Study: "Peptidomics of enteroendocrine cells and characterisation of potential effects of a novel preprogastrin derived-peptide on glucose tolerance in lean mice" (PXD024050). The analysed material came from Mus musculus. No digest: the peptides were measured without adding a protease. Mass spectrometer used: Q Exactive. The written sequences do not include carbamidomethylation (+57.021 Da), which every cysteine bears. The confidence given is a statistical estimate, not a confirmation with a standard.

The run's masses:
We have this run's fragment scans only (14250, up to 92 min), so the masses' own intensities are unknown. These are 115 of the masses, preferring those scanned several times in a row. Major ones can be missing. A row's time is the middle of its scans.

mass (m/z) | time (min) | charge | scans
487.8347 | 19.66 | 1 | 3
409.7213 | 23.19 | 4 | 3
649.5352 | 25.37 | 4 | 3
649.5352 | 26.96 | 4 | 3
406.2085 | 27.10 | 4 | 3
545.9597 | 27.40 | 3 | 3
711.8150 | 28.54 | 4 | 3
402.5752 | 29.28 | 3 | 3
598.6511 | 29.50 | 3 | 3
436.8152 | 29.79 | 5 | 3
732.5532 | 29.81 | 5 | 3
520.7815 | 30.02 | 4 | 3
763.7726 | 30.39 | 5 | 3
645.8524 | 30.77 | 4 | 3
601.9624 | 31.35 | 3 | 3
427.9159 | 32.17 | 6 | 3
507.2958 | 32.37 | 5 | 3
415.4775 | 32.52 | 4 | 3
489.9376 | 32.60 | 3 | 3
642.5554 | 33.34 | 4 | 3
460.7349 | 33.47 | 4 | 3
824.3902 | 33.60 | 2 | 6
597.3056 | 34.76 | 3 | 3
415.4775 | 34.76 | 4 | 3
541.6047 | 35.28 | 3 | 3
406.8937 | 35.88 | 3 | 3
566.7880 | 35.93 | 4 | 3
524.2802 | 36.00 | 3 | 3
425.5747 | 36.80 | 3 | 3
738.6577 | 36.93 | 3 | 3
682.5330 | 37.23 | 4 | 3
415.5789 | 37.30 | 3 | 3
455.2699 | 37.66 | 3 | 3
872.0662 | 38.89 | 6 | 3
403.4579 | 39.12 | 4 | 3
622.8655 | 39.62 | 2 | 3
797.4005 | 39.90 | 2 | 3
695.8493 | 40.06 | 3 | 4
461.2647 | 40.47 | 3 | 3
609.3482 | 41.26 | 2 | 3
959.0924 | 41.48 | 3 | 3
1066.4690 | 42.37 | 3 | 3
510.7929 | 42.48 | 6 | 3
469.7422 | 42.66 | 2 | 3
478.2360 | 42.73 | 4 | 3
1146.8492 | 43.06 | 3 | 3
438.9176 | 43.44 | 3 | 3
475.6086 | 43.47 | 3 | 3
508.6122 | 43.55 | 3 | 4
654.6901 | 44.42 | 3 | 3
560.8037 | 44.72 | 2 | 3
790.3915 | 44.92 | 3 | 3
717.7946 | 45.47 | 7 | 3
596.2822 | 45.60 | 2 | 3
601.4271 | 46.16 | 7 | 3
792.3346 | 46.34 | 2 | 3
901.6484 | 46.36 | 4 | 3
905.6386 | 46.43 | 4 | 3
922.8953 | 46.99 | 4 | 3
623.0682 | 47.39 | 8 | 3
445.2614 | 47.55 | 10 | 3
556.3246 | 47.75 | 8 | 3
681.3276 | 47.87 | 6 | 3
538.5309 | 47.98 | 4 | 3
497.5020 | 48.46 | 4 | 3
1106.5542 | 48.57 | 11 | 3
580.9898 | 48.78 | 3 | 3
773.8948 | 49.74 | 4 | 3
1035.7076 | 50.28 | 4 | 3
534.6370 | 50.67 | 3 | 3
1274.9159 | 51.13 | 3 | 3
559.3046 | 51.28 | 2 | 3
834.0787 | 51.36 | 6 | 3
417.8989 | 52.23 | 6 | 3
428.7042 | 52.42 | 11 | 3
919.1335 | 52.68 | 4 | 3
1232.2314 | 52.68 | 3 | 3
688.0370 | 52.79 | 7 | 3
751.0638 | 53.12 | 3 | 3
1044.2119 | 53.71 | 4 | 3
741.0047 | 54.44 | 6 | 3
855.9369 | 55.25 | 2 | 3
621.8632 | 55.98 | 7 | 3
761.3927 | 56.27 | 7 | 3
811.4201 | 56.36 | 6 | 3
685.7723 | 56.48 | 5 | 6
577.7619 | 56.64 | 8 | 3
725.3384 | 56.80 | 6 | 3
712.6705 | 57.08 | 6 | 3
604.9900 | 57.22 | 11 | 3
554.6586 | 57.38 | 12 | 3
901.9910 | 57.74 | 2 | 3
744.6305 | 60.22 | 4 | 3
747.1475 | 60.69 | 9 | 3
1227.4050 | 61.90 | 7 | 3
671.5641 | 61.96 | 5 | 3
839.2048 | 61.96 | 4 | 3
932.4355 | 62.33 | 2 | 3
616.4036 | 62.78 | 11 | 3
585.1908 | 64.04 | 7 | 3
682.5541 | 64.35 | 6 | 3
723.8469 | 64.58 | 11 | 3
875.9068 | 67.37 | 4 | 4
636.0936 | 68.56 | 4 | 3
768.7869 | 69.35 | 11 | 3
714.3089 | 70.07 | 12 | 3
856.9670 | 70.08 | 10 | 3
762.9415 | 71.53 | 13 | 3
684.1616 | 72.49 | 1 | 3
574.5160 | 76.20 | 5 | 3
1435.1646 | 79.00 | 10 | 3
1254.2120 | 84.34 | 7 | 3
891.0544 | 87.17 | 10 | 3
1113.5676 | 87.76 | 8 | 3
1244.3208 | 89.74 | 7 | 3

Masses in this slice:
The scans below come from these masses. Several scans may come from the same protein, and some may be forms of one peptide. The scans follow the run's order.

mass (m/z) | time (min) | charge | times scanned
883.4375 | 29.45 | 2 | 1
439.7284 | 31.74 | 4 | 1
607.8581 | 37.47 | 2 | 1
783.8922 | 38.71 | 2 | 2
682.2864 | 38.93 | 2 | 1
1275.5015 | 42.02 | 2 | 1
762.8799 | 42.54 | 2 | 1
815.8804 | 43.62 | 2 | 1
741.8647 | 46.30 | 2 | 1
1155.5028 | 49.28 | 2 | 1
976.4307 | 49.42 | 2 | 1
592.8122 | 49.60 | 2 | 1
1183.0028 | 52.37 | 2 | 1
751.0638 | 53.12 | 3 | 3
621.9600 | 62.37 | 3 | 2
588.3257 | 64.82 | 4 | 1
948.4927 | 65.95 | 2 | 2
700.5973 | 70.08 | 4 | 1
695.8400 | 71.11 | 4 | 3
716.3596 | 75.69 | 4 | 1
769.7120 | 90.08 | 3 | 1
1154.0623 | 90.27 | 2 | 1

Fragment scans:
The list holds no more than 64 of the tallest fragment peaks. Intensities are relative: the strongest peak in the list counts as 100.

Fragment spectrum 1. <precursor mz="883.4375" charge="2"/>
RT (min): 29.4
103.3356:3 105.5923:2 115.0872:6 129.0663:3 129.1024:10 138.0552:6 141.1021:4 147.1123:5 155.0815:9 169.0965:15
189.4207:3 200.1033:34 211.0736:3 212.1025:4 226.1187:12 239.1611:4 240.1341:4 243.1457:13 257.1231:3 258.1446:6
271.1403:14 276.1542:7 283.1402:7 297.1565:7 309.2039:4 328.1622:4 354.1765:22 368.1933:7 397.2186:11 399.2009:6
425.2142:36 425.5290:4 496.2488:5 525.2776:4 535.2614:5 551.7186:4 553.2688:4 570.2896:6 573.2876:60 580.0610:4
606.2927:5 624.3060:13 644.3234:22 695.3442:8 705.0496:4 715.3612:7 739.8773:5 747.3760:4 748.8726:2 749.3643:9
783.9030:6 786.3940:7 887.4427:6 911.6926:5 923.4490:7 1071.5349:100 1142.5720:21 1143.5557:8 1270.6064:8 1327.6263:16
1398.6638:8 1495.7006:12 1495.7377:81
Annotation:
147.1123 → y1 +K
276.1542 → y2 +E
573.2876 → y5 +PAE
644.3234 → y6 +A
715.3612 → y7 +A
786.3940 → y8 +A
887.4427 → y9 +T
1071.5349 → y11 +PS
1142.5720 → y12 +A
1270.6064 → y14 +GA
1327.6263 → y15 +G
1398.6638 → y16 +A
1495.7377 → y17 +P
783.9030 → y18++ +A
129.0663 → b2 +AG
200.1033 → b3 +A
271.1403 → b4 +A
368.1933 → b5 +P
496.2488 → b7 +AG
553.2688 → b8 +G
624.3060 → b9 +A
695.3442 → b10 +A
129.1024 → y1-H2O
258.1446 → y2-H2O
535.2614 → b8-H2O
606.2927 → b9-H2O
243.1457 → a4
525.2776 → a8
141.1021 → internal AP-CO
169.0965 → internal AP
226.1187 → internal PAG
240.1341 → internal AAP
257.1231 → internal AGGA
283.1402 → internal PAGG
297.1565 → internal GAAP
354.1765 → internal PAGGA
425.2142 → internal PAGGAA
Rank 1: AGAAPAGGAAPSTAAAPAEEK
ID confidence: very high, 99%
From: Large ribosomal subunit protein P1 (Rplp1, P47955)

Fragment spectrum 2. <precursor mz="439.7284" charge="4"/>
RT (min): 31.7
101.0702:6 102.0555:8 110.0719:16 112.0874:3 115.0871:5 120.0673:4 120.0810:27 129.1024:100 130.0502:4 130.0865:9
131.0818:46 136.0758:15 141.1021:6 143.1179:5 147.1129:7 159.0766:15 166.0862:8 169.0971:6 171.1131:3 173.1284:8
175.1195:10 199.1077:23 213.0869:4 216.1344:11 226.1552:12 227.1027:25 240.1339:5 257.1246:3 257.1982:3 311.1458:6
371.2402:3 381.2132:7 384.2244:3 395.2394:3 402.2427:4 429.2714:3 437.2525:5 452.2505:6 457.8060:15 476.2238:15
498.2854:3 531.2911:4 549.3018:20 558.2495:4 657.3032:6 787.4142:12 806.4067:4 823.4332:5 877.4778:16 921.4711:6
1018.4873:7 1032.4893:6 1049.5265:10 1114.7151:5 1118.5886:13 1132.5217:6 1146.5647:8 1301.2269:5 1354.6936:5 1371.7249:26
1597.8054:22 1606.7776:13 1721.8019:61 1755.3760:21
Annotation:
166.0862 → y1 +F
381.2132 → y3 +SK
452.2505 → y4 +A
549.3018 → y5 +P
1018.4873 → y9
1146.5647 → y10 +K
1371.7249 → y12 +PK
1597.8054 → y14 +PE
159.0766 → b2 +SA
531.2911 → y5-H2O
1354.6936 → y12-NH3
131.0818 → a2
384.2244 → internal PASK
102.0555 → imm E
120.0810 → imm F
Rank 1: SAPEPKKPEENPASKF
ID confidence: very high, 99%
From: Eukaryotic translation initiation factor 4B (Eif4b, Q8BGD9)

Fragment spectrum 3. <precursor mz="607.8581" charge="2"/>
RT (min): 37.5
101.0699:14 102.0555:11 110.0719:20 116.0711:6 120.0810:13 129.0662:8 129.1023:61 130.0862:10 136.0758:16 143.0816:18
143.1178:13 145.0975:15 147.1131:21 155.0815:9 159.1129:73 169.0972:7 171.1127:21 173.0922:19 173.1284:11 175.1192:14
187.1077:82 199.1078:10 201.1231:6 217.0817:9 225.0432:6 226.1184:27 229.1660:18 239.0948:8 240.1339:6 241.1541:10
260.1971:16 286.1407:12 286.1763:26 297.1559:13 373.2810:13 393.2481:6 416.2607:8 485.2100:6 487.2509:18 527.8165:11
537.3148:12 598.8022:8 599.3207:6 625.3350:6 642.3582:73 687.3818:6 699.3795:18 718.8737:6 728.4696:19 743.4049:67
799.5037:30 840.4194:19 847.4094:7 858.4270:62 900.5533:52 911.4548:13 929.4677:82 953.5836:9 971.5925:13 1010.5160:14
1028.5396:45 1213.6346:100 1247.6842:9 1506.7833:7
Annotation:
147.1131 → y1 +K
260.1971 → y2 +L
373.2810 → y3 +I
728.4696 → y6 +NQI
799.5037 → y7 +A
900.5533 → y8 +T
971.5925 → y9 +A
143.0816 → b2 +AA
487.2509 → b6
129.1023 → y1-H2O
130.0862 → y1-NH3
953.5836 → y9-H2O
527.8165 → y10-H2O++
226.1184 → b3-H2O
297.1559 → b4-H2O
101.0699 → imm Q
Rank 1: AATATANQIILK
ID confidence: very high, 99%
From: Muscleblind-like protein 2 (Mbnl2, Q8C181)

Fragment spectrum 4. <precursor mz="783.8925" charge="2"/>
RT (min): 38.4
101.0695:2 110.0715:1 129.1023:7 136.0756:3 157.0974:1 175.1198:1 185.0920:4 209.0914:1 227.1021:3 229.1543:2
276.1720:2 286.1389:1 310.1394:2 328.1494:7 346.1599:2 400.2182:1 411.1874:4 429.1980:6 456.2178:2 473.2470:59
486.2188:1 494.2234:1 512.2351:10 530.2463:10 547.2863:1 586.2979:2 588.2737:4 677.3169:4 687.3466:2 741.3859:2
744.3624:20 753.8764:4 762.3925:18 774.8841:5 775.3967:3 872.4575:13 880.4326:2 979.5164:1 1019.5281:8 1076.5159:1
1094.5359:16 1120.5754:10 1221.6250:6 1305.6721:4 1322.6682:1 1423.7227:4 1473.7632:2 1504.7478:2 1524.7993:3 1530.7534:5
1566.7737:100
Annotation:
175.1198 → y1 +R
473.2470 → y4 +PNS
588.2737 → y5 +D
687.3466 → y6 +V
744.3624 → y7 +G
872.4575 → y8 +K
1019.5281 → y9 +F
1120.5754 → y10 +T
1221.6250 → y11 +T
1322.6682 → y12 +T
1423.7227 → y13 +T
346.1599 → b3 +[Acetyl]-TTT
880.4326 → b8
979.5164 → b9 +V
1094.5359 → b10 +D
456.2178 → y4-NH3
227.1021 → b2-H2O
328.1494 → b3-H2O
429.1980 → b4-H2O
530.2463 → b5-H2O
677.3169 → b6-H2O
1076.5159 → b10-H2O
774.8841 → precursor-H2O++
1566.7737 → precursor
129.1023 → internal GV-CO
157.0974 → internal GV
276.1720 → internal FK
400.2182 → internal KGVD
Rank 1: [Acetyl]-TTTTTFKGVDPNSR
ID confidence: very high, 99%
From: Jupiter microtubule associated homolog 1 (Jpt1, P97825)

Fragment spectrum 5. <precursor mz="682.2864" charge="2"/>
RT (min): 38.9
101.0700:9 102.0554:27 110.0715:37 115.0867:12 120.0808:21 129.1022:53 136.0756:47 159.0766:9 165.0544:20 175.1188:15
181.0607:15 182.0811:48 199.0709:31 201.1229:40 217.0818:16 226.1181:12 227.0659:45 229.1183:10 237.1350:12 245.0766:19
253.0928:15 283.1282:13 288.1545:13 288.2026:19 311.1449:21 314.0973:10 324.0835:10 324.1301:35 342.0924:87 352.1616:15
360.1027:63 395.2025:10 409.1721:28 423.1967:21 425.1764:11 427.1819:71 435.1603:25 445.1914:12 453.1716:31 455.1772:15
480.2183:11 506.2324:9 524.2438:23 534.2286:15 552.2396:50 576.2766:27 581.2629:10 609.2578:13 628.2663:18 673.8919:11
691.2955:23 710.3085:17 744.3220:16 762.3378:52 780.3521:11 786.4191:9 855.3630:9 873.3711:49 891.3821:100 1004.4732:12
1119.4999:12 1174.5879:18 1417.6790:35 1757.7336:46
Annotation:
182.0811 → y1 +Y
283.1282 → y2 +T
576.2766 → y5 +HVG
691.2955 → y6 +D
762.3378 → y7 +A
891.3821 → y8 +E
1004.4732 → y9 +I
1119.4999 → y10 +D
245.0766 → b2 +ED
360.1027 → b3 +D
744.3220 → y7-H2O
873.3711 → y8-H2O
227.0659 → b2-H2O
342.0924 → b3-H2O
455.1772 → b4-H2O
102.0554 → a1
217.0818 → a2
159.0766 → internal GT
201.1229 → internal DI-CO
229.1183 → internal DI
237.1350 → internal HV
253.0928 → internal DH
324.1301 → internal ADH
352.1616 → internal DHV
395.2025 → internal HVGT
423.1967 → internal ADHV
453.1716 → internal EADH
110.0715 → imm H
136.0756 → imm Y
Rank 1: EDDIEADHVGTY
ID confidence: very high, 99%
From: H-2 class II histocompatibility antigen, A-B alpha chain (H2-Aa, P14434)

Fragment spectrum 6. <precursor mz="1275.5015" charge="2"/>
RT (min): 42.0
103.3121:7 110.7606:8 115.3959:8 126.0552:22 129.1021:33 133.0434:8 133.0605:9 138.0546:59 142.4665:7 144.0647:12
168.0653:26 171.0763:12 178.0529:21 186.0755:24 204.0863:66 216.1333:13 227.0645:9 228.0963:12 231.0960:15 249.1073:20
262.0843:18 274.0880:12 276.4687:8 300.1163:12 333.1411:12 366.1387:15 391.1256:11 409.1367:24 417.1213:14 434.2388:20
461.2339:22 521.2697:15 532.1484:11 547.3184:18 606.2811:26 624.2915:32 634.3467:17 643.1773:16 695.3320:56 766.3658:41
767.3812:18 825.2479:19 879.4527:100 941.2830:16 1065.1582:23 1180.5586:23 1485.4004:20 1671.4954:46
Annotation:
249.1073 → y2 +TE
409.1367 → y3 +C
825.2479 → y7
333.1411 → b4
461.2339 → b5 +K
624.2915 → b6 +Y
695.3320 → b7 +A
766.3658 → b8 +A
879.4527 → b9 +L
231.0960 → y2-H2O
391.1256 → y3-H2O
228.0963 → b3-H2O
606.2811 → b6-H2O
417.1213 → internal DGED
434.2388 → internal KYAA
133.0434 → imm C(cam)
Rank 1: SSASKYAALSVDGEDEDEGDDCTE
ID confidence: high, 90%
From: Eukaryotic translation initiation factor 4B (Eif4b, Q8BGD9)

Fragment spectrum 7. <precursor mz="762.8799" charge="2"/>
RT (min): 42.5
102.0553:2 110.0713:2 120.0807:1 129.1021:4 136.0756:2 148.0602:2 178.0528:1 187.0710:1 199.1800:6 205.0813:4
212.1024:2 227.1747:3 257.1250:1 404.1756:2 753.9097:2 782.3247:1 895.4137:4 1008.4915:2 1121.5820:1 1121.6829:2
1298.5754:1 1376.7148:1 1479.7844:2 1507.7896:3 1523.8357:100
Annotation:
148.0602 → y1 +E
205.0813 → y2 +G
404.1756 → y5 +AGA
1298.5754 → y13
227.1747 → b2 +II
895.4137 → b8
1008.4915 → b9 +I
1121.5820 → b10 +I
187.0710 → y2-H2O
199.1800 → a2
102.0553 → imm E
110.0713 → imm H
Rank 1: IIEESGEHIIAGAGE
ID confidence: high, 90%
From: Elongation factor 2 (Eef2, P58252)

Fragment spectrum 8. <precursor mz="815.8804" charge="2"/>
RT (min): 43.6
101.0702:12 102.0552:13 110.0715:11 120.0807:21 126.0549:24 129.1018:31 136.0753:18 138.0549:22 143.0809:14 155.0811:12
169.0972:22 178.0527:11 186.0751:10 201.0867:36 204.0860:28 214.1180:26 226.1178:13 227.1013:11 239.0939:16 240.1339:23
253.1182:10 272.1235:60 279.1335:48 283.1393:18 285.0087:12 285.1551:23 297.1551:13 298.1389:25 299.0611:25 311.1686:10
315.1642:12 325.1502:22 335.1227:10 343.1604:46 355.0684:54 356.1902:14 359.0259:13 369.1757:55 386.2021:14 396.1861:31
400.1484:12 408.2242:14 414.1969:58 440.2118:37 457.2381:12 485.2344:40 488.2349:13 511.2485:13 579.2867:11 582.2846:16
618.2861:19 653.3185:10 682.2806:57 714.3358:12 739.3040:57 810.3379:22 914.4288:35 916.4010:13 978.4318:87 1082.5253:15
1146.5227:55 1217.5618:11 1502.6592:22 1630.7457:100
Annotation:
253.1182 → y2 +SF
400.1484 → y3 +M[Oxidation]
682.2806 → y6 +PGQ
739.3040 → y7 +G
810.3379 → y8 +A
978.4318 → y10 +PA
1146.5227 → y12 +PA
1217.5618 → y13 +A
201.0867 → b2 +AE
272.1235 → b3 +A
343.1604 → b4 +A
414.1969 → b5 +A
485.2344 → b6 +A
582.2846 → b7 +P
653.3185 → b8 +A
618.2861 → y6-CH4SO
914.4288 → y10-CH4SO
1082.5253 → y12-CH4SO
325.1502 → b4-H2O
396.1861 → b5-H2O
315.1642 → a4
386.2021 → a5
457.2381 → a6
1630.7457 → precursor
214.1180 → internal AAA
226.1178 → internal AGP
240.1339 → internal AAP
283.1393 → internal PGQ
285.1551 → internal AAAA
297.1551 → internal PAAG
311.1686 → internal AAAP
408.2242 → internal PAPAA
101.0702 → imm Q
102.0552 → imm E
120.0807 → imm F
Rank 1: AEAAAAPAPAAGPGQM[Oxidation]SF
ID confidence: very high, 98%
From: ATP synthase F(1) complex subunit delta, mitochondrial (Atp5f1d, Q9D3D9)

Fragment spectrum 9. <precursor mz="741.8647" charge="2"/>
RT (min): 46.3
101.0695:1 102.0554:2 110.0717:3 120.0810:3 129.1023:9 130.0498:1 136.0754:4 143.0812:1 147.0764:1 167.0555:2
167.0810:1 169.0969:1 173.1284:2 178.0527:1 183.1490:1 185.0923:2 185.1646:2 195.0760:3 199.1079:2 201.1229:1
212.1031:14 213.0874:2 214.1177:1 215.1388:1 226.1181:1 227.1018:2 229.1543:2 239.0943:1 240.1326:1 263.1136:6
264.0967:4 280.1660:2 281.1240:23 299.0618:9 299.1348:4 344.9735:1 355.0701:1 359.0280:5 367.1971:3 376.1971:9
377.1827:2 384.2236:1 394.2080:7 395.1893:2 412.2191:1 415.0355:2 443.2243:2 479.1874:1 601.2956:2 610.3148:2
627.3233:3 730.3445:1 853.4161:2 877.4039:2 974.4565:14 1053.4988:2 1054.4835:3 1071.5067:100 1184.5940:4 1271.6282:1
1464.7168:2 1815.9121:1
Annotation:
601.2956 → y5
877.4039 → y7 +FE
974.4565 → y8 +P
1071.5067 → y9 +P
1184.5940 → y10 +L
1271.6282 → y11 +S
212.1031 → b2 +NP
299.1348 → b3 +S
412.2191 → b4 +L
130.0498 → y1-H2O
1053.4988 → y9-H2O
1054.4835 → y9-NH3
195.0760 → b2-NH3
281.1240 → b3-H2O
394.2080 → b4-H2O
395.1893 → b4-NH3
384.2236 → a4
167.0810 → internal PS-H2O
173.1284 → internal SL-CO
185.0923 → internal PS
199.1079 → internal PE-CO
201.1229 → internal SL
227.1018 → internal PE
627.3233 → internal PPFER
102.0554 → imm E
120.0810 → imm F
Rank 1: NPSLPPFERPEAE
ID confidence: very high, 99%
From: Albumin (Alb, P07724)

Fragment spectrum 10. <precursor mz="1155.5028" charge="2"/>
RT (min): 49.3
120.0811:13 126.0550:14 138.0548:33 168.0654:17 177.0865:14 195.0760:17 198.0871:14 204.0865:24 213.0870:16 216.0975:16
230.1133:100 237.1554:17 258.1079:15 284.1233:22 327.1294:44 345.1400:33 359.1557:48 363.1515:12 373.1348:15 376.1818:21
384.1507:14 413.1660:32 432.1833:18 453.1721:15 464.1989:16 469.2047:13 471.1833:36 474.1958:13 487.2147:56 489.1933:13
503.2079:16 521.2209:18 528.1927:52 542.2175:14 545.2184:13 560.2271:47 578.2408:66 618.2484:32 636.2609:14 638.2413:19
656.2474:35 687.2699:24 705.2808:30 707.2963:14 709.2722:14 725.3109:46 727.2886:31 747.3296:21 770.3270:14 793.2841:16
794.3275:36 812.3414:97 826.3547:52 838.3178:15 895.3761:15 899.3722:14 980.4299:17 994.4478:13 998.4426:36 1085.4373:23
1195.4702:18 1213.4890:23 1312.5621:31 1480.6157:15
Annotation:
177.0865 → y2 +SA
363.1515 → y4 +EG
464.1989 → y5 +T
521.2209 → y6 +G
578.2408 → y7 +G
725.3109 → y8 +F
812.3414 → y9 +S
998.4426 → y11 +SV
230.1133 → b2 +TQ
359.1557 → b3 +E
487.2147 → b4 +Q
770.3270 → b7 +PGE
899.3722 → b8 +E
1213.4890 → b11 +DQA
1312.5621 → b12 +V
216.0975 → y3-H2O
345.1400 → y4-H2O
503.2079 → y6-H2O
560.2271 → y7-H2O
707.2963 → y8-H2O
794.3275 → y9-H2O
980.4299 → y11-H2O
213.0870 → b2-NH3
469.2047 → b4-H2O
258.1079 → internal QE
284.1233 → internal PGE
373.1348 → internal EDQ
413.1660 → internal PGEE
528.1927 → internal PGEED
656.2474 → internal PGEEDQ
120.0811 → imm F
Rank 1: TQEQPGEEDQAVSVSFGGTEGSA
ID confidence: very high, 99%
From: Defensin, alpha, 42 (Defa42, D3YX03)

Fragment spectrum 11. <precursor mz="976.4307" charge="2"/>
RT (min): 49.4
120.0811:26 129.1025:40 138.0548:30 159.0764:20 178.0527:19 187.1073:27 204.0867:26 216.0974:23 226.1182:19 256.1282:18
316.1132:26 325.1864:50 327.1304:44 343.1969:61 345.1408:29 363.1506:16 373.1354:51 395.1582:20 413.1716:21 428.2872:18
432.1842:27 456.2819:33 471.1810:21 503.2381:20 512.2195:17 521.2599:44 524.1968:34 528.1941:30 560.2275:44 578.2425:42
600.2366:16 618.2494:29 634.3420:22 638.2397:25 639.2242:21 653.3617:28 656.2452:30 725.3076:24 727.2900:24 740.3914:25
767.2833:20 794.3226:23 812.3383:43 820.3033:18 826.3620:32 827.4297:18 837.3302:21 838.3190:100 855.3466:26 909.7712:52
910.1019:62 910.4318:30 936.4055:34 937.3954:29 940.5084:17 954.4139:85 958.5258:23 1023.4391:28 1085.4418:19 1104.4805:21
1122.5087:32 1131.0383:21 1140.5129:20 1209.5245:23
Against scan 10, the neutral mass is about 358.14 Da lighter. The peaks in common include that scan's y4, y7, y8 and y9. Shifted by that mass: that scan's b11 to 855.3466 (b8 here), b12 to 954.4139 (b9 here).
Annotation:
363.1506 → y4
578.2425 → y7 +GGT
725.3076 → y8 +F
812.3383 → y9 +S
226.1182 → b2 +QP
656.2452 → b6
855.3466 → b8 +QA
954.4139 → b9 +V
1140.5129 → b11 +SV
159.0764 → y2-H2O
216.0974 → y3-H2O
345.1408 → y4-H2O
560.2275 → y7-H2O
794.3226 → y9-H2O
395.1582 → b4-NH3
524.1968 → b5-NH3
638.2397 → b6-H2O
639.2242 → b6-NH3
767.2833 → b7-NH3
837.3302 → b8-H2O
838.3190 → b8-NH3
936.4055 → b9-H2O
937.3954 → b9-NH3
1023.4391 → b10-H2O
1122.5087 → b11-H2O
1209.5245 → b12-H2O
187.1073 → internal VS
316.1132 → internal GEE
373.1354 → internal EDQ
528.1941 → internal PGEED
120.0811 → imm F
Rank 1: QPGEEDQAVSVSFGGTEGSA
ID confidence: high, 90%
From: Defensin, alpha, 42 (Defa42, D3YX03)

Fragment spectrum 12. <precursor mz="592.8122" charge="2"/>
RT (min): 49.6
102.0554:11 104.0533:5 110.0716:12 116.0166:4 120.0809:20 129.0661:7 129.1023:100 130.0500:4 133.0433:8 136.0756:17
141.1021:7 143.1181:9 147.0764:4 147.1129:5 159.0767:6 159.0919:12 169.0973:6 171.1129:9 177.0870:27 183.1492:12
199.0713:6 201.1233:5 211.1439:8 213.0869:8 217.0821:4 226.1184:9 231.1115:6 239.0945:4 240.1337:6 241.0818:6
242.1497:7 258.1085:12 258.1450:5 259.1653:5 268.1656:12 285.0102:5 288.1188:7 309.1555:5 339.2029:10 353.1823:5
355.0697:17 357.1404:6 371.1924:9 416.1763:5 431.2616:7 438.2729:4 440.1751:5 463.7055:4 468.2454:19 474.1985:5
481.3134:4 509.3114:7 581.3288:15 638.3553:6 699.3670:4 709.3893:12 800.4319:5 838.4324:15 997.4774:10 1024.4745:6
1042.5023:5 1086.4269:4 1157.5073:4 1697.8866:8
Annotation:
177.0870 → y2 +SA
171.1129 → b2 +VA
268.1656 → b3 +P
438.2729 → b5 +LG
509.3114 → b6 +A
638.3553 → b7 +E
159.0767 → y2-H2O
288.1188 → y3-H2O
416.1763 → y4-H2O
997.4774 → y10-NH3
143.1181 → a2
481.3134 → a6
102.0554 → imm E
Rank 1: VAPLGAELQESA
ID confidence: very high, 99%
From: Apolipoprotein A-I (Apoa1, Q00623)

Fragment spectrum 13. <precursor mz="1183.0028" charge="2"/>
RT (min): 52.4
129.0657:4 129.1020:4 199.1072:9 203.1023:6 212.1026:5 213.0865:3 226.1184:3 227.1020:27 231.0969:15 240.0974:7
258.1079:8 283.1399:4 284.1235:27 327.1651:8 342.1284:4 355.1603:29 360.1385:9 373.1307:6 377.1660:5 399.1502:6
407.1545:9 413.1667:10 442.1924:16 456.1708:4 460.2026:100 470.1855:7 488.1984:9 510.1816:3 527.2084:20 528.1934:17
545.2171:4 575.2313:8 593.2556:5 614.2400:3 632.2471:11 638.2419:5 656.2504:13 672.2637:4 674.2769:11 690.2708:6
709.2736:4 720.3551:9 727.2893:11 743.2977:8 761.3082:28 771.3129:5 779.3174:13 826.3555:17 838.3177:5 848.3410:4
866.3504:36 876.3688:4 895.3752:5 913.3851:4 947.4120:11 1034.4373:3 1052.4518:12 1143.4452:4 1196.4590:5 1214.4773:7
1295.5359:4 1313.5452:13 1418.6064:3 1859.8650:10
Annotation:
460.2026 → y5
575.2313 → y6 +D
632.2471 → y7 +G
779.3174 → y8 +F
866.3504 → y9 +S
1052.4518 → y11 +SV
231.0969 → b2 +TE
360.1385 → b3 +E
488.1984 → b4 +Q
771.3129 → b7 +PGE
1143.4452 → b10 +EDQ
1214.4773 → b11 +A
1313.5452 → b12 +V
442.1924 → y5-H2O
614.2400 → y7-H2O
761.3082 → y8-H2O
848.3410 → y9-H2O
947.4120 → y10-H2O
1034.4373 → y11-H2O
213.0865 → b2-H2O
342.1284 → b3-H2O
470.1855 → b4-H2O
1196.4590 → b11-H2O
1295.5359 → b12-H2O
203.1023 → a2
129.0657 → internal GA
199.1072 → internal PE-CO
226.1184 → internal QP
227.1020 → internal PE
240.0974 → internal EQ-H2O
258.1079 → internal EQ
283.1399 → internal QPG
284.1235 → internal PGE
355.1603 → internal EQP
399.1502 → internal GDPE
407.1545 → internal SFGD
413.1667 → internal PGEE
528.1934 → internal PGEED
656.2504 → internal PGEEDQ
Rank 1: TEEQPGEEDQAVSVSFGDPEGAS
ID confidence: high, 90%
From: Alpha-defensin 24 (Defa24, Q5G865)

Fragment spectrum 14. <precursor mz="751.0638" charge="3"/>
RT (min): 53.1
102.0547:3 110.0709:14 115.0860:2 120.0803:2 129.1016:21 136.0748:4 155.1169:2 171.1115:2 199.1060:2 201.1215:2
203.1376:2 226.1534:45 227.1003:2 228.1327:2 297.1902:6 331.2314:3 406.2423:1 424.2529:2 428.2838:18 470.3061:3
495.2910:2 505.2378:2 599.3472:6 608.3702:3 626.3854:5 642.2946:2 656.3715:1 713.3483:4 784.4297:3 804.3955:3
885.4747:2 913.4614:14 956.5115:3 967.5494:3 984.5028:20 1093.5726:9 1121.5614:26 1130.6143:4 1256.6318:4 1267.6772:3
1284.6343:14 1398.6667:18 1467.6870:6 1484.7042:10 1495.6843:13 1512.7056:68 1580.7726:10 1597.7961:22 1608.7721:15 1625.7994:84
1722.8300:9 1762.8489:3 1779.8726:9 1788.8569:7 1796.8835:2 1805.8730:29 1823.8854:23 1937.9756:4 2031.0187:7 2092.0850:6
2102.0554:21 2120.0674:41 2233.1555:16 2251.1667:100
Annotation:
203.1376 → y2 +AI
331.2314 → y3 +K
428.2838 → y4 +P
626.3854 → y6 +PT
967.5494 → y9 +NNL
1130.6143 → y10 +Y
1267.6772 → y11 +H
470.3061 → b4
599.3472 → b5 +E
656.3715 → b6 +G
784.4297 → b7 +Q
913.4614 → b8 +E
984.5028 → b9 +A
1121.5614 → b10 +H
1284.6343 → b11 +Y
1398.6667 → b12 +N
1512.7056 → b13 +N
1625.7994 → b14 +L
1722.8300 → b15 +P
1823.8854 → b16 +T
2120.0674 → b19 +PKA
608.3702 → y6-H2O
1495.6843 → b13-NH3
1608.7721 → b14-NH3
804.3955 → b14-H2O++
1805.8730 → b16-H2O
2031.0187 → b18-H2O
2102.0554 → b19-H2O
885.4747 → a8
956.5115 → a9
1093.5726 → a10
1256.6318 → a11
1484.7042 → a13
1597.7961 → a14
2092.0850 → a19
2251.1667 → precursor
171.1115 → internal PT-CO
199.1060 → internal PT
201.1215 → internal SL
226.1534 → internal PK
228.1327 → internal NL
297.1902 → internal PKA
424.2529 → internal PTPK
495.2910 → internal PTPKA
505.2378 → internal YNNL
102.0547 → imm E
110.0709 → imm H
136.0748 → imm Y
Rank 1: RSLLEGQEAHYNNLPTPKAI
ID confidence: very high, 99%
From: Keratin, type I cytoskeletal 19 (Krt19, P19001) (or a close relative)

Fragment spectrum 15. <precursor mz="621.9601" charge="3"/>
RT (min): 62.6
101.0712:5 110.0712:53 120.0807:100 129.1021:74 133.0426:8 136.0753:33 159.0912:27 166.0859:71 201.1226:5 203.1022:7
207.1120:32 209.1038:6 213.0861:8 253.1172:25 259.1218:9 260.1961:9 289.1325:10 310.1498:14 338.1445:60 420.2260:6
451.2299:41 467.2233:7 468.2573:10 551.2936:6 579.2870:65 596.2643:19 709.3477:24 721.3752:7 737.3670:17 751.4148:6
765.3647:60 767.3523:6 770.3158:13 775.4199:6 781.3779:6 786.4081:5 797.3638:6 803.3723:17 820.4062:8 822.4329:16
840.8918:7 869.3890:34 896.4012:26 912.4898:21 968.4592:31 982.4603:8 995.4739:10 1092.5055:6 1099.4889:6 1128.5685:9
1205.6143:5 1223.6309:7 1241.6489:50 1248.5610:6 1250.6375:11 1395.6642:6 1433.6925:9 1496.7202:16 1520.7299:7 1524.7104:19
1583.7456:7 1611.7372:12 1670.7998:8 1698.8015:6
Annotation:
166.0859 → y1 +F
253.1172 → y2 +S
770.3158 → y6
869.3890 → y7 +V
968.4592 → y8 +V
1099.4889 → y9 +M
338.1445 → b3 +[Acetyl]-SAH
451.2299 → b4 +L
579.2870 → b5 +Q
765.3647 → b6 +W
896.4012 → b7 +M
995.4739 → b8 +V
1250.6375 → b10 +VR
1524.7104 → b12 +NC
1611.7372 → b13 +S
797.3638 → b13-H2O++
840.8918 → b14-H2O++
310.1498 → a3
551.2936 → a5
737.3670 → a6
1496.7202 → a12
1583.7456 → a13
209.1038 → internal AH
101.0712 → imm Q
110.0712 → imm H
120.0807 → imm F
133.0426 → imm C(cam)
159.0912 → imm W
Rank 1: [Acetyl]-SAHLQWMVVRNCSSF
ID confidence: very high, 99%
From: Large ribosomal subunit protein eL28 (Rpl28, P41105)

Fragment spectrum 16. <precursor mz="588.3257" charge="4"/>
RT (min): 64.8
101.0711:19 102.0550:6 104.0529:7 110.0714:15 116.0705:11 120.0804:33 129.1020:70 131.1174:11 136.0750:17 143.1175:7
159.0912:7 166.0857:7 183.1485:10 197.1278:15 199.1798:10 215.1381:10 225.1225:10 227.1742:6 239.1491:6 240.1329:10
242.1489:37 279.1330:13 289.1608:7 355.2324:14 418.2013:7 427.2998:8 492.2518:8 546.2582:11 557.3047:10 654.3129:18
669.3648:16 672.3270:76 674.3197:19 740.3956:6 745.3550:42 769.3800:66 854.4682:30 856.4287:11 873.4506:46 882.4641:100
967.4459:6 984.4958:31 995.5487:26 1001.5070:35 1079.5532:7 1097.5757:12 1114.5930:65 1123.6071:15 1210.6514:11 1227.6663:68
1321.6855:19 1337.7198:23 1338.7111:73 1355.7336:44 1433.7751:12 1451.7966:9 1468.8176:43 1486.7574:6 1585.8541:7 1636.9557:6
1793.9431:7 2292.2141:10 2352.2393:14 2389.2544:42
Annotation:
289.1608 → y2 +RN
418.2013 → y3 +E
546.2582 → y4 +Q
674.3197 → y5 +Q
745.3550 → y6 +A
873.4506 → y7 +K
1001.5070 → y8 +Q
1114.5930 → y9 +L
1227.6663 → y10 +L
1355.7336 → y11 +Q
1468.8176 → y12 +L
557.3047 → b5
672.3270 → b6 +D
769.3800 → b7 +P
882.4641 → b8 +L
995.5487 → b9 +L
1123.6071 → b10 +Q
856.4287 → y7-NH3
492.2518 → y8-H2O++
1097.5757 → y9-NH3
1210.6514 → y10-NH3
1337.7198 → y11-H2O
1338.7111 → y11-NH3
669.3648 → y11-H2O++
1451.7966 → y12-NH3
654.3129 → b6-H2O
854.4682 → a8
199.1798 → internal LL-CO
227.1742 → internal LL
242.1489 → internal LQ
355.2324 → internal LLQ
101.0711 → imm Q
102.0550 → imm E
Rank 1: ALRTDDPLLQLLQKAQQERN
ID confidence: very high, 99%
From: m7GpppX diphosphatase (Dcps, Q9DAR7)

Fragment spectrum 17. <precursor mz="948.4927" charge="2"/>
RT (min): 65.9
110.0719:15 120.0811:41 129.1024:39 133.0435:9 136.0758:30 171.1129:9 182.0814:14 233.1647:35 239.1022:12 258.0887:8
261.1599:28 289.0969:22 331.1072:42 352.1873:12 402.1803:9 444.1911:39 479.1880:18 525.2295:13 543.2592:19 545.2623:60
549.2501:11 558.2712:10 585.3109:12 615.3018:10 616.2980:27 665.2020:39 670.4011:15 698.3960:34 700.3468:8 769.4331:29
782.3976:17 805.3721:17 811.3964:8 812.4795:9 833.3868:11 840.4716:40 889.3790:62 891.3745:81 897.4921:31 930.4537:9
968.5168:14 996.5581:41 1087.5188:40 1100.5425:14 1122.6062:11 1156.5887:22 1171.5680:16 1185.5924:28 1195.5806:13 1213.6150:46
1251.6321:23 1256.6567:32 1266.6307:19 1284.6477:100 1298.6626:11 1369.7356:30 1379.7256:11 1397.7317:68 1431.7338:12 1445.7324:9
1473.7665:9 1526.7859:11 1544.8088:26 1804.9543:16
Annotation:
182.0814 → y1 +Y
239.1022 → y2 +G
352.1873 → y3 +I
585.3109 → b6
698.3960 → b7 +I
769.4331 → b8 +A
840.4716 → b9 +A
897.4921 → b10 +G
996.5581 → b11 +V
1156.5887 → b12 +C
1213.6150 → b13 +G
1284.6477 → b14 +A
1397.7317 → b15 +L
1544.8088 → b16 +F
1266.6307 → b14-H2O
1379.7256 → b15-H2O
1526.7859 → b16-H2O
129.1024 → a2
670.4011 → a7
812.4795 → a9
1256.6567 → a14
1369.7356 → a15
171.1129 → internal IG
233.1647 → internal LF-CO
261.1599 → internal LF
289.0969 → internal CGA
402.1803 → internal CGAL
120.0811 → imm F
133.0435 → imm C(cam)
136.0758 → imm Y
Rank 1: VGRNSAIAAGVCGALFIGY
ID confidence: very high, 99%
From: Mitochondrial import receptor subunit TOM20 homolog (Tomm20, Q9DCC8)

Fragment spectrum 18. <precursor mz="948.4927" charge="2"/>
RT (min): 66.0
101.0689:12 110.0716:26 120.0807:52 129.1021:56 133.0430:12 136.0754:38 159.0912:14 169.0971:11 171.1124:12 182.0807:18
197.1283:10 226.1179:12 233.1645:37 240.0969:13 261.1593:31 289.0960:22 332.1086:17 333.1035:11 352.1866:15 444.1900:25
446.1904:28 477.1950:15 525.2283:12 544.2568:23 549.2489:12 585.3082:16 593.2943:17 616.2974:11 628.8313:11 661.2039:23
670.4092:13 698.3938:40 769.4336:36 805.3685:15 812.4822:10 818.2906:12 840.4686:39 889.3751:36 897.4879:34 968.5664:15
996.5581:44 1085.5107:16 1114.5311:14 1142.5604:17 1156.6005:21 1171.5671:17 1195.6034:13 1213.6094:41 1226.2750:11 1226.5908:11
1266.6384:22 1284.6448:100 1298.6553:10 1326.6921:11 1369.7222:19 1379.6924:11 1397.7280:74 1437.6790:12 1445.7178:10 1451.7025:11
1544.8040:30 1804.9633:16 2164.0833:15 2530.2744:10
The same precursor as scan 17 and at about the same time. Recurring here: scan 17's b10, b11, b13, b14, b15, b16, y1 and y3.
Annotation:
182.0807 → y1 +Y
352.1866 → y3 +IG
585.3082 → b6
698.3938 → b7 +I
769.4336 → b8 +A
840.4686 → b9 +A
897.4879 → b10 +G
996.5581 → b11 +V
1213.6094 → b13 +CG
1284.6448 → b14 +A
1397.7280 → b15 +L
1544.8040 → b16 +F
1195.6034 → b13-H2O
1266.6384 → b14-H2O
129.1021 → a2
968.5664 → a11
171.1124 → internal IG
233.1645 → internal LF-CO
261.1593 → internal LF
289.0960 → internal CGA
120.0807 → imm F
133.0430 → imm C(cam)
136.0754 → imm Y
Rank 1: VGRNSAIAAGVCGALFIGY
ID confidence: very high, 99%
From: Mitochondrial import receptor subunit TOM20 homolog (Tomm20, Q9DCC8)

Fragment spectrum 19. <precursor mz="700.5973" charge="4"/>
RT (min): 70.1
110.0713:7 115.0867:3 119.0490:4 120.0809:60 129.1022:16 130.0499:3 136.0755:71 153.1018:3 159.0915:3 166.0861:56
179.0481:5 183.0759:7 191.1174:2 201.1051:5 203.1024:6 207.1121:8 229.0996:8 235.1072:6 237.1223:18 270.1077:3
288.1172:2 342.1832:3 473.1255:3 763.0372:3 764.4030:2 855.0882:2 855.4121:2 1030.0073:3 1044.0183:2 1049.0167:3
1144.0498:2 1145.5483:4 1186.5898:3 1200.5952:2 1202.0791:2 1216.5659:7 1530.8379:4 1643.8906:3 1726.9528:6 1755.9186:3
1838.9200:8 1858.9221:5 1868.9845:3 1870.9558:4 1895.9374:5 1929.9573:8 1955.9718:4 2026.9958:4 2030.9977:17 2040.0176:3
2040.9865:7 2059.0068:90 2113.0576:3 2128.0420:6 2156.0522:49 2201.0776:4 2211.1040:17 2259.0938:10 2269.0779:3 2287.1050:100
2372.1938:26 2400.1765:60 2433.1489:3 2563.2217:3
Annotation:
166.0861 → y1 +F
237.1223 → y2 +A
130.0499 → b1 +[Acetyl]-S
288.1172 → b3 +AS
1216.5659 → b10
1838.9200 → b15
1895.9374 → b16 +G
2059.0068 → b17 +Y
1030.0073 → b17++
2156.0522 → b18 +P
2287.1050 → b19 +M
1144.0498 → b19++
763.0372 → b19+++
2400.1765 → b20 +I
1200.5952 → b20++
2563.2217 → b21 +Y
855.0882 → b21+++
183.0759 → b2-H2O
270.1077 → b3-H2O
2040.9865 → b17-H2O
2269.0779 → b19-H2O
2030.9977 → a17
2259.0938 → a19
2372.1938 → a20
201.1051 → internal PM-CO
207.1121 → internal YA-CO
229.0996 → internal PM
235.1072 → internal YA
342.1832 → internal PMI
110.0713 → imm H
120.0809 → imm F
136.0755 → imm Y
159.0915 → imm W
Rank 1: [Acetyl]-SASEDVWRKDLKMIHGYPMIYAF
ID confidence: very high, 99%
From: Sulfotransferase 1B1 (Sult1b1, Q9QWG7)

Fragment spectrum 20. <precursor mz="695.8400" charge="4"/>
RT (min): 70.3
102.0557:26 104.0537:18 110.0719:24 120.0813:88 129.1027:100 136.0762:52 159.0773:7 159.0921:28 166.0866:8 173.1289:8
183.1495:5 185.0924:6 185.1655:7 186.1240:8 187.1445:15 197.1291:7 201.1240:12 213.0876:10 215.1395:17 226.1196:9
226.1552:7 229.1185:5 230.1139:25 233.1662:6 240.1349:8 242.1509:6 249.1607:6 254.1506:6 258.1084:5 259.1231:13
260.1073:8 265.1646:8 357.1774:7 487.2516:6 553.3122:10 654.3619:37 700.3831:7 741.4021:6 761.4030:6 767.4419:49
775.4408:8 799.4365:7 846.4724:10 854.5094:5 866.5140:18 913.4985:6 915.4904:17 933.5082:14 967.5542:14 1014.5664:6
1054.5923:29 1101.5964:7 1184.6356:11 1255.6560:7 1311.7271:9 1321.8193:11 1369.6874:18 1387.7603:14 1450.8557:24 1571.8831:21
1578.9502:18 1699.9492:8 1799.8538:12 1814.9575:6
Annotation: nothing assigned
Rank 1: none found

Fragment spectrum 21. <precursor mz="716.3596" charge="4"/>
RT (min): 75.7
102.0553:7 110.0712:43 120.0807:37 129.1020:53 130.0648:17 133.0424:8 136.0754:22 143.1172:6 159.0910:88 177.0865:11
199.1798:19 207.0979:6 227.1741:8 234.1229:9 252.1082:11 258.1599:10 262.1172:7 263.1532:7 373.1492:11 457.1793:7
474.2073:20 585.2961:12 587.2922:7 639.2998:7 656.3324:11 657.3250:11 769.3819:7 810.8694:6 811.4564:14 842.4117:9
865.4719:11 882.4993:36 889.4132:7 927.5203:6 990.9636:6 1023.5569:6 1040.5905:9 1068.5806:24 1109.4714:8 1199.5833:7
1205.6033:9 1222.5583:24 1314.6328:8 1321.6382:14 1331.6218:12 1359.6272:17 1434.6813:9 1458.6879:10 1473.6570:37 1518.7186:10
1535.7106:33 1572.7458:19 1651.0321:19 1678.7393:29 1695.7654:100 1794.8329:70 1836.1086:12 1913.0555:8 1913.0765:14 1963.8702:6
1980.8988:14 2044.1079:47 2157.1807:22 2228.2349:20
Annotation:
474.2073 → y4
587.2922 → y5 +L
927.5203 → y8 +RLA
1205.6033 → y10 +MF
1434.6813 → y12 +ND
1695.7654 → y14 +CT
1794.8329 → y15 +V
1980.8988 → y16 +W
990.9636 → y16++
227.1741 → b2 +LL
811.4564 → b7
882.4993 → b8 +A
1068.5806 → b9 +W
457.1793 → y4-NH3
1518.7186 → y13-NH3
1678.7393 → y14-NH3
889.4132 → y15-NH3++
1963.8702 → y16-NH3
865.4719 → b8-NH3
199.1798 → a2
1040.5905 → a9
234.1229 → internal NF-CO
252.1082 → internal HN
262.1172 → internal NF
373.1492 → internal DAW
110.0712 → imm H
120.0807 → imm F
133.0424 → imm C(cam)
159.0910 → imm W
Rank 1: LLKNINDAWVCTNDMFRLALHNFG
ID confidence: high, 90%
From: Nuclear transport factor 2 (Nutf2, P61971)

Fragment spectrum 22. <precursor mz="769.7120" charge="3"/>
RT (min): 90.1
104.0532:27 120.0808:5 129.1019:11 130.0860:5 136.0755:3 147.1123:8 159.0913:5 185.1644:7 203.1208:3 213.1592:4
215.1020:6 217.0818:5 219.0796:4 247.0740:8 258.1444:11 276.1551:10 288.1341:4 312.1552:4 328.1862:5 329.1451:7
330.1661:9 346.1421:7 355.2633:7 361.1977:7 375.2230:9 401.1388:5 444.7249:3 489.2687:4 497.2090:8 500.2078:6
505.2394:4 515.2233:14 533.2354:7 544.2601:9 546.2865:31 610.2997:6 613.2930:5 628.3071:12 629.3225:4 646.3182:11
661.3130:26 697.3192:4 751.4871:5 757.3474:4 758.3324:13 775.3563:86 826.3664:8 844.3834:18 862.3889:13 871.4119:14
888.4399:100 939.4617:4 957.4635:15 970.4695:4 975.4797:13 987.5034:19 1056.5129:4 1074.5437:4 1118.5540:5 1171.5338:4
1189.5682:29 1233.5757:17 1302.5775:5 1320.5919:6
Annotation:
147.1123 → y1 +K
276.1551 → y2 +E
375.2230 → y3 +V
489.2687 → y4 +N
546.2865 → y5 +G
661.3130 → y6 +D
775.3563 → y7 +N
888.4399 → y8 +L
444.7249 → y8++
987.5034 → y9 +V
1118.5540 → y10 +M
1233.5757 → y11 +D
533.2354 → b5
646.3182 → b6 +L
862.3889 → b8 +SE
975.4797 → b9 +I
1074.5437 → b10 +V
1189.5682 → b11 +D
129.1019 → y1-H2O
130.0860 → y1-NH3
258.1444 → y2-H2O
757.3474 → y7-H2O
758.3324 → y7-NH3
871.4119 → y8-NH3
329.1451 → b4-H2O
515.2233 → b5-H2O
628.3071 → b6-H2O
844.3834 → b8-H2O
957.4635 → b9-H2O
505.2394 → a5
185.1644 → internal IV-CO
213.1592 → internal IV
215.1020 → internal VD
217.0818 → internal SE
219.0796 → internal DM-CO
247.0740 → internal DM
288.1341 → internal TW
312.1552 → internal LSE-H2O
328.1862 → internal IVD
330.1661 → internal LSE
346.1421 → internal VDM
401.1388 → internal NDGN
104.0532 → imm M
159.0913 → imm W
Rank 1: SGTTWLSEIVDMVLNDGNVEK
ID confidence: very high, 99%
From: Sulfotransferase 1B1 (Sult1b1, Q9QWG7)

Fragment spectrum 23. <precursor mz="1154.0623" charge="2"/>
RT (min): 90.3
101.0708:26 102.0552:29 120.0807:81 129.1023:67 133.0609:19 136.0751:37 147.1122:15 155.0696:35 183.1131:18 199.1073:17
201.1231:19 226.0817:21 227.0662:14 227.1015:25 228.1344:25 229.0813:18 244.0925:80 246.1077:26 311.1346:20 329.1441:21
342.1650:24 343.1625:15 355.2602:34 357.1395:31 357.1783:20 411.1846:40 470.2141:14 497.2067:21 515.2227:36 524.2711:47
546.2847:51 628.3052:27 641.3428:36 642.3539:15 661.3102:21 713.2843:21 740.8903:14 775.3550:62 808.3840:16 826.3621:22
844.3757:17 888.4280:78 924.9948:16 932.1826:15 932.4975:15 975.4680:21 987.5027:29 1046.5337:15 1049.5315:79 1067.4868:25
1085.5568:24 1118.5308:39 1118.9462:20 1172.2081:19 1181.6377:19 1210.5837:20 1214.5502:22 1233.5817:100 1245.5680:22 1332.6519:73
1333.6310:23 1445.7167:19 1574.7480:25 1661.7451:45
Same neutral mass as scan 22, in a different charge state and at about the same time. The peaks in common include scan 22's y1, y5, y6, y7, y8, y9, y10 and y11.
Annotation:
147.1122 → y1 +K
546.2847 → y5
661.3102 → y6 +D
775.3550 → y7 +N
888.4280 → y8 +L
987.5027 → y9 +V
1118.5308 → y10 +M
1233.5817 → y11 +D
1332.6519 → y12 +V
1445.7167 → y13 +I
1574.7480 → y14 +E
246.1077 → b3 +SGT
975.4680 → b9
129.1023 → y1-H2O
329.1441 → b4-H2O
515.2227 → b5-H2O
628.3052 → b6-H2O
844.3757 → b8-H2O
102.0552 → imm E
Rank 1: SGTTWLSEIVDMVLNDGNVEK
ID confidence: very high, 99%
From: Sulfotransferase 1B1 (Sult1b1, Q9QWG7)

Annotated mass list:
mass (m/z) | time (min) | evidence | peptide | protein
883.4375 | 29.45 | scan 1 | AGAAPAGGAAPSTAAAPAEEK | Rplp1
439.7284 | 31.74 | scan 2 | SAPEPKKPEENPASKF | Eif4b
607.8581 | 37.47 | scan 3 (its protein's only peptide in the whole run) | AATATANQIILK | Mbnl2 (rests on one peptide)
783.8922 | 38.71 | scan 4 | [Acetyl]-TTTTTFKGVDPNSR | Jpt1
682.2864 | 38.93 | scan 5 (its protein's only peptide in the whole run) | EDDIEADHVGTY | H2-Aa (rests on one peptide)
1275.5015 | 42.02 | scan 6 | SSASKYAALSVDGEDEDEGDDCTE | Eif4b
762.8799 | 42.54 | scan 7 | IIEESGEHIIAGAGE | Eef2
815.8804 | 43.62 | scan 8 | AEAAAAPAPAAGPGQM[Oxidation]SF | Atp5f1d
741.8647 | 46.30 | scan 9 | NPSLPPFERPEAE | Alb
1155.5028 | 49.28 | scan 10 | TQEQPGEEDQAVSVSFGGTEGSA | Defa42
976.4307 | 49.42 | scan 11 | QPGEEDQAVSVSFGGTEGSA | Defa42
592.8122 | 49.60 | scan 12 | VAPLGAELQESA | Apoa1
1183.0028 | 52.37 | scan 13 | TEEQPGEEDQAVSVSFGDPEGAS | Defa24
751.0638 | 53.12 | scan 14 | RSLLEGQEAHYNNLPTPKAI | Krt19 (or a close relative)
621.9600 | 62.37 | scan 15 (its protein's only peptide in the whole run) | [Acetyl]-SAHLQWMVVRNCSSF | Rpl28 (rests on one peptide)
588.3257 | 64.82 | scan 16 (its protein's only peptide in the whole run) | ALRTDDPLLQLLQKAQQERN | Dcps (rests on one peptide)
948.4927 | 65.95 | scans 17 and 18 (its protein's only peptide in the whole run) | VGRNSAIAAGVCGALFIGY | Tomm20 (rests on one peptide)
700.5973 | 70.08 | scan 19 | [Acetyl]-SASEDVWRKDLKMIHGYPMIYAF | Sult1b1
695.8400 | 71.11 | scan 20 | unlabelled | -
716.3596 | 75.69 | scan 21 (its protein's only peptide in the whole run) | LLKNINDAWVCTNDMFRLALHNFG | Nutf2 (rests on one peptide)
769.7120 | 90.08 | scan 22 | SGTTWLSEIVDMVLNDGNVEK | Sult1b1
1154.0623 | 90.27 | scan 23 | SGTTWLSEIVDMVLNDGNVEK | Sult1b1

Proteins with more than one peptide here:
- Scans 2 and 6: 2 peptides of Eukaryotic translation initiation factor 4B (Eif4b, Q8BGD9). These scans cover residues 572-611 of its 611 residues.
- Scans 10 and 11: 2 peptides of Defensin, alpha, 42 (Defa42, D3YX03). These scans cover residues 31-53 of its 116 residues.
- Scans 19, 22 and 23: 2 peptides of Sulfotransferase 1B1 (Sult1b1, Q9QWG7). These scans cover residues 2-24 and 49-69 of its 299 residues.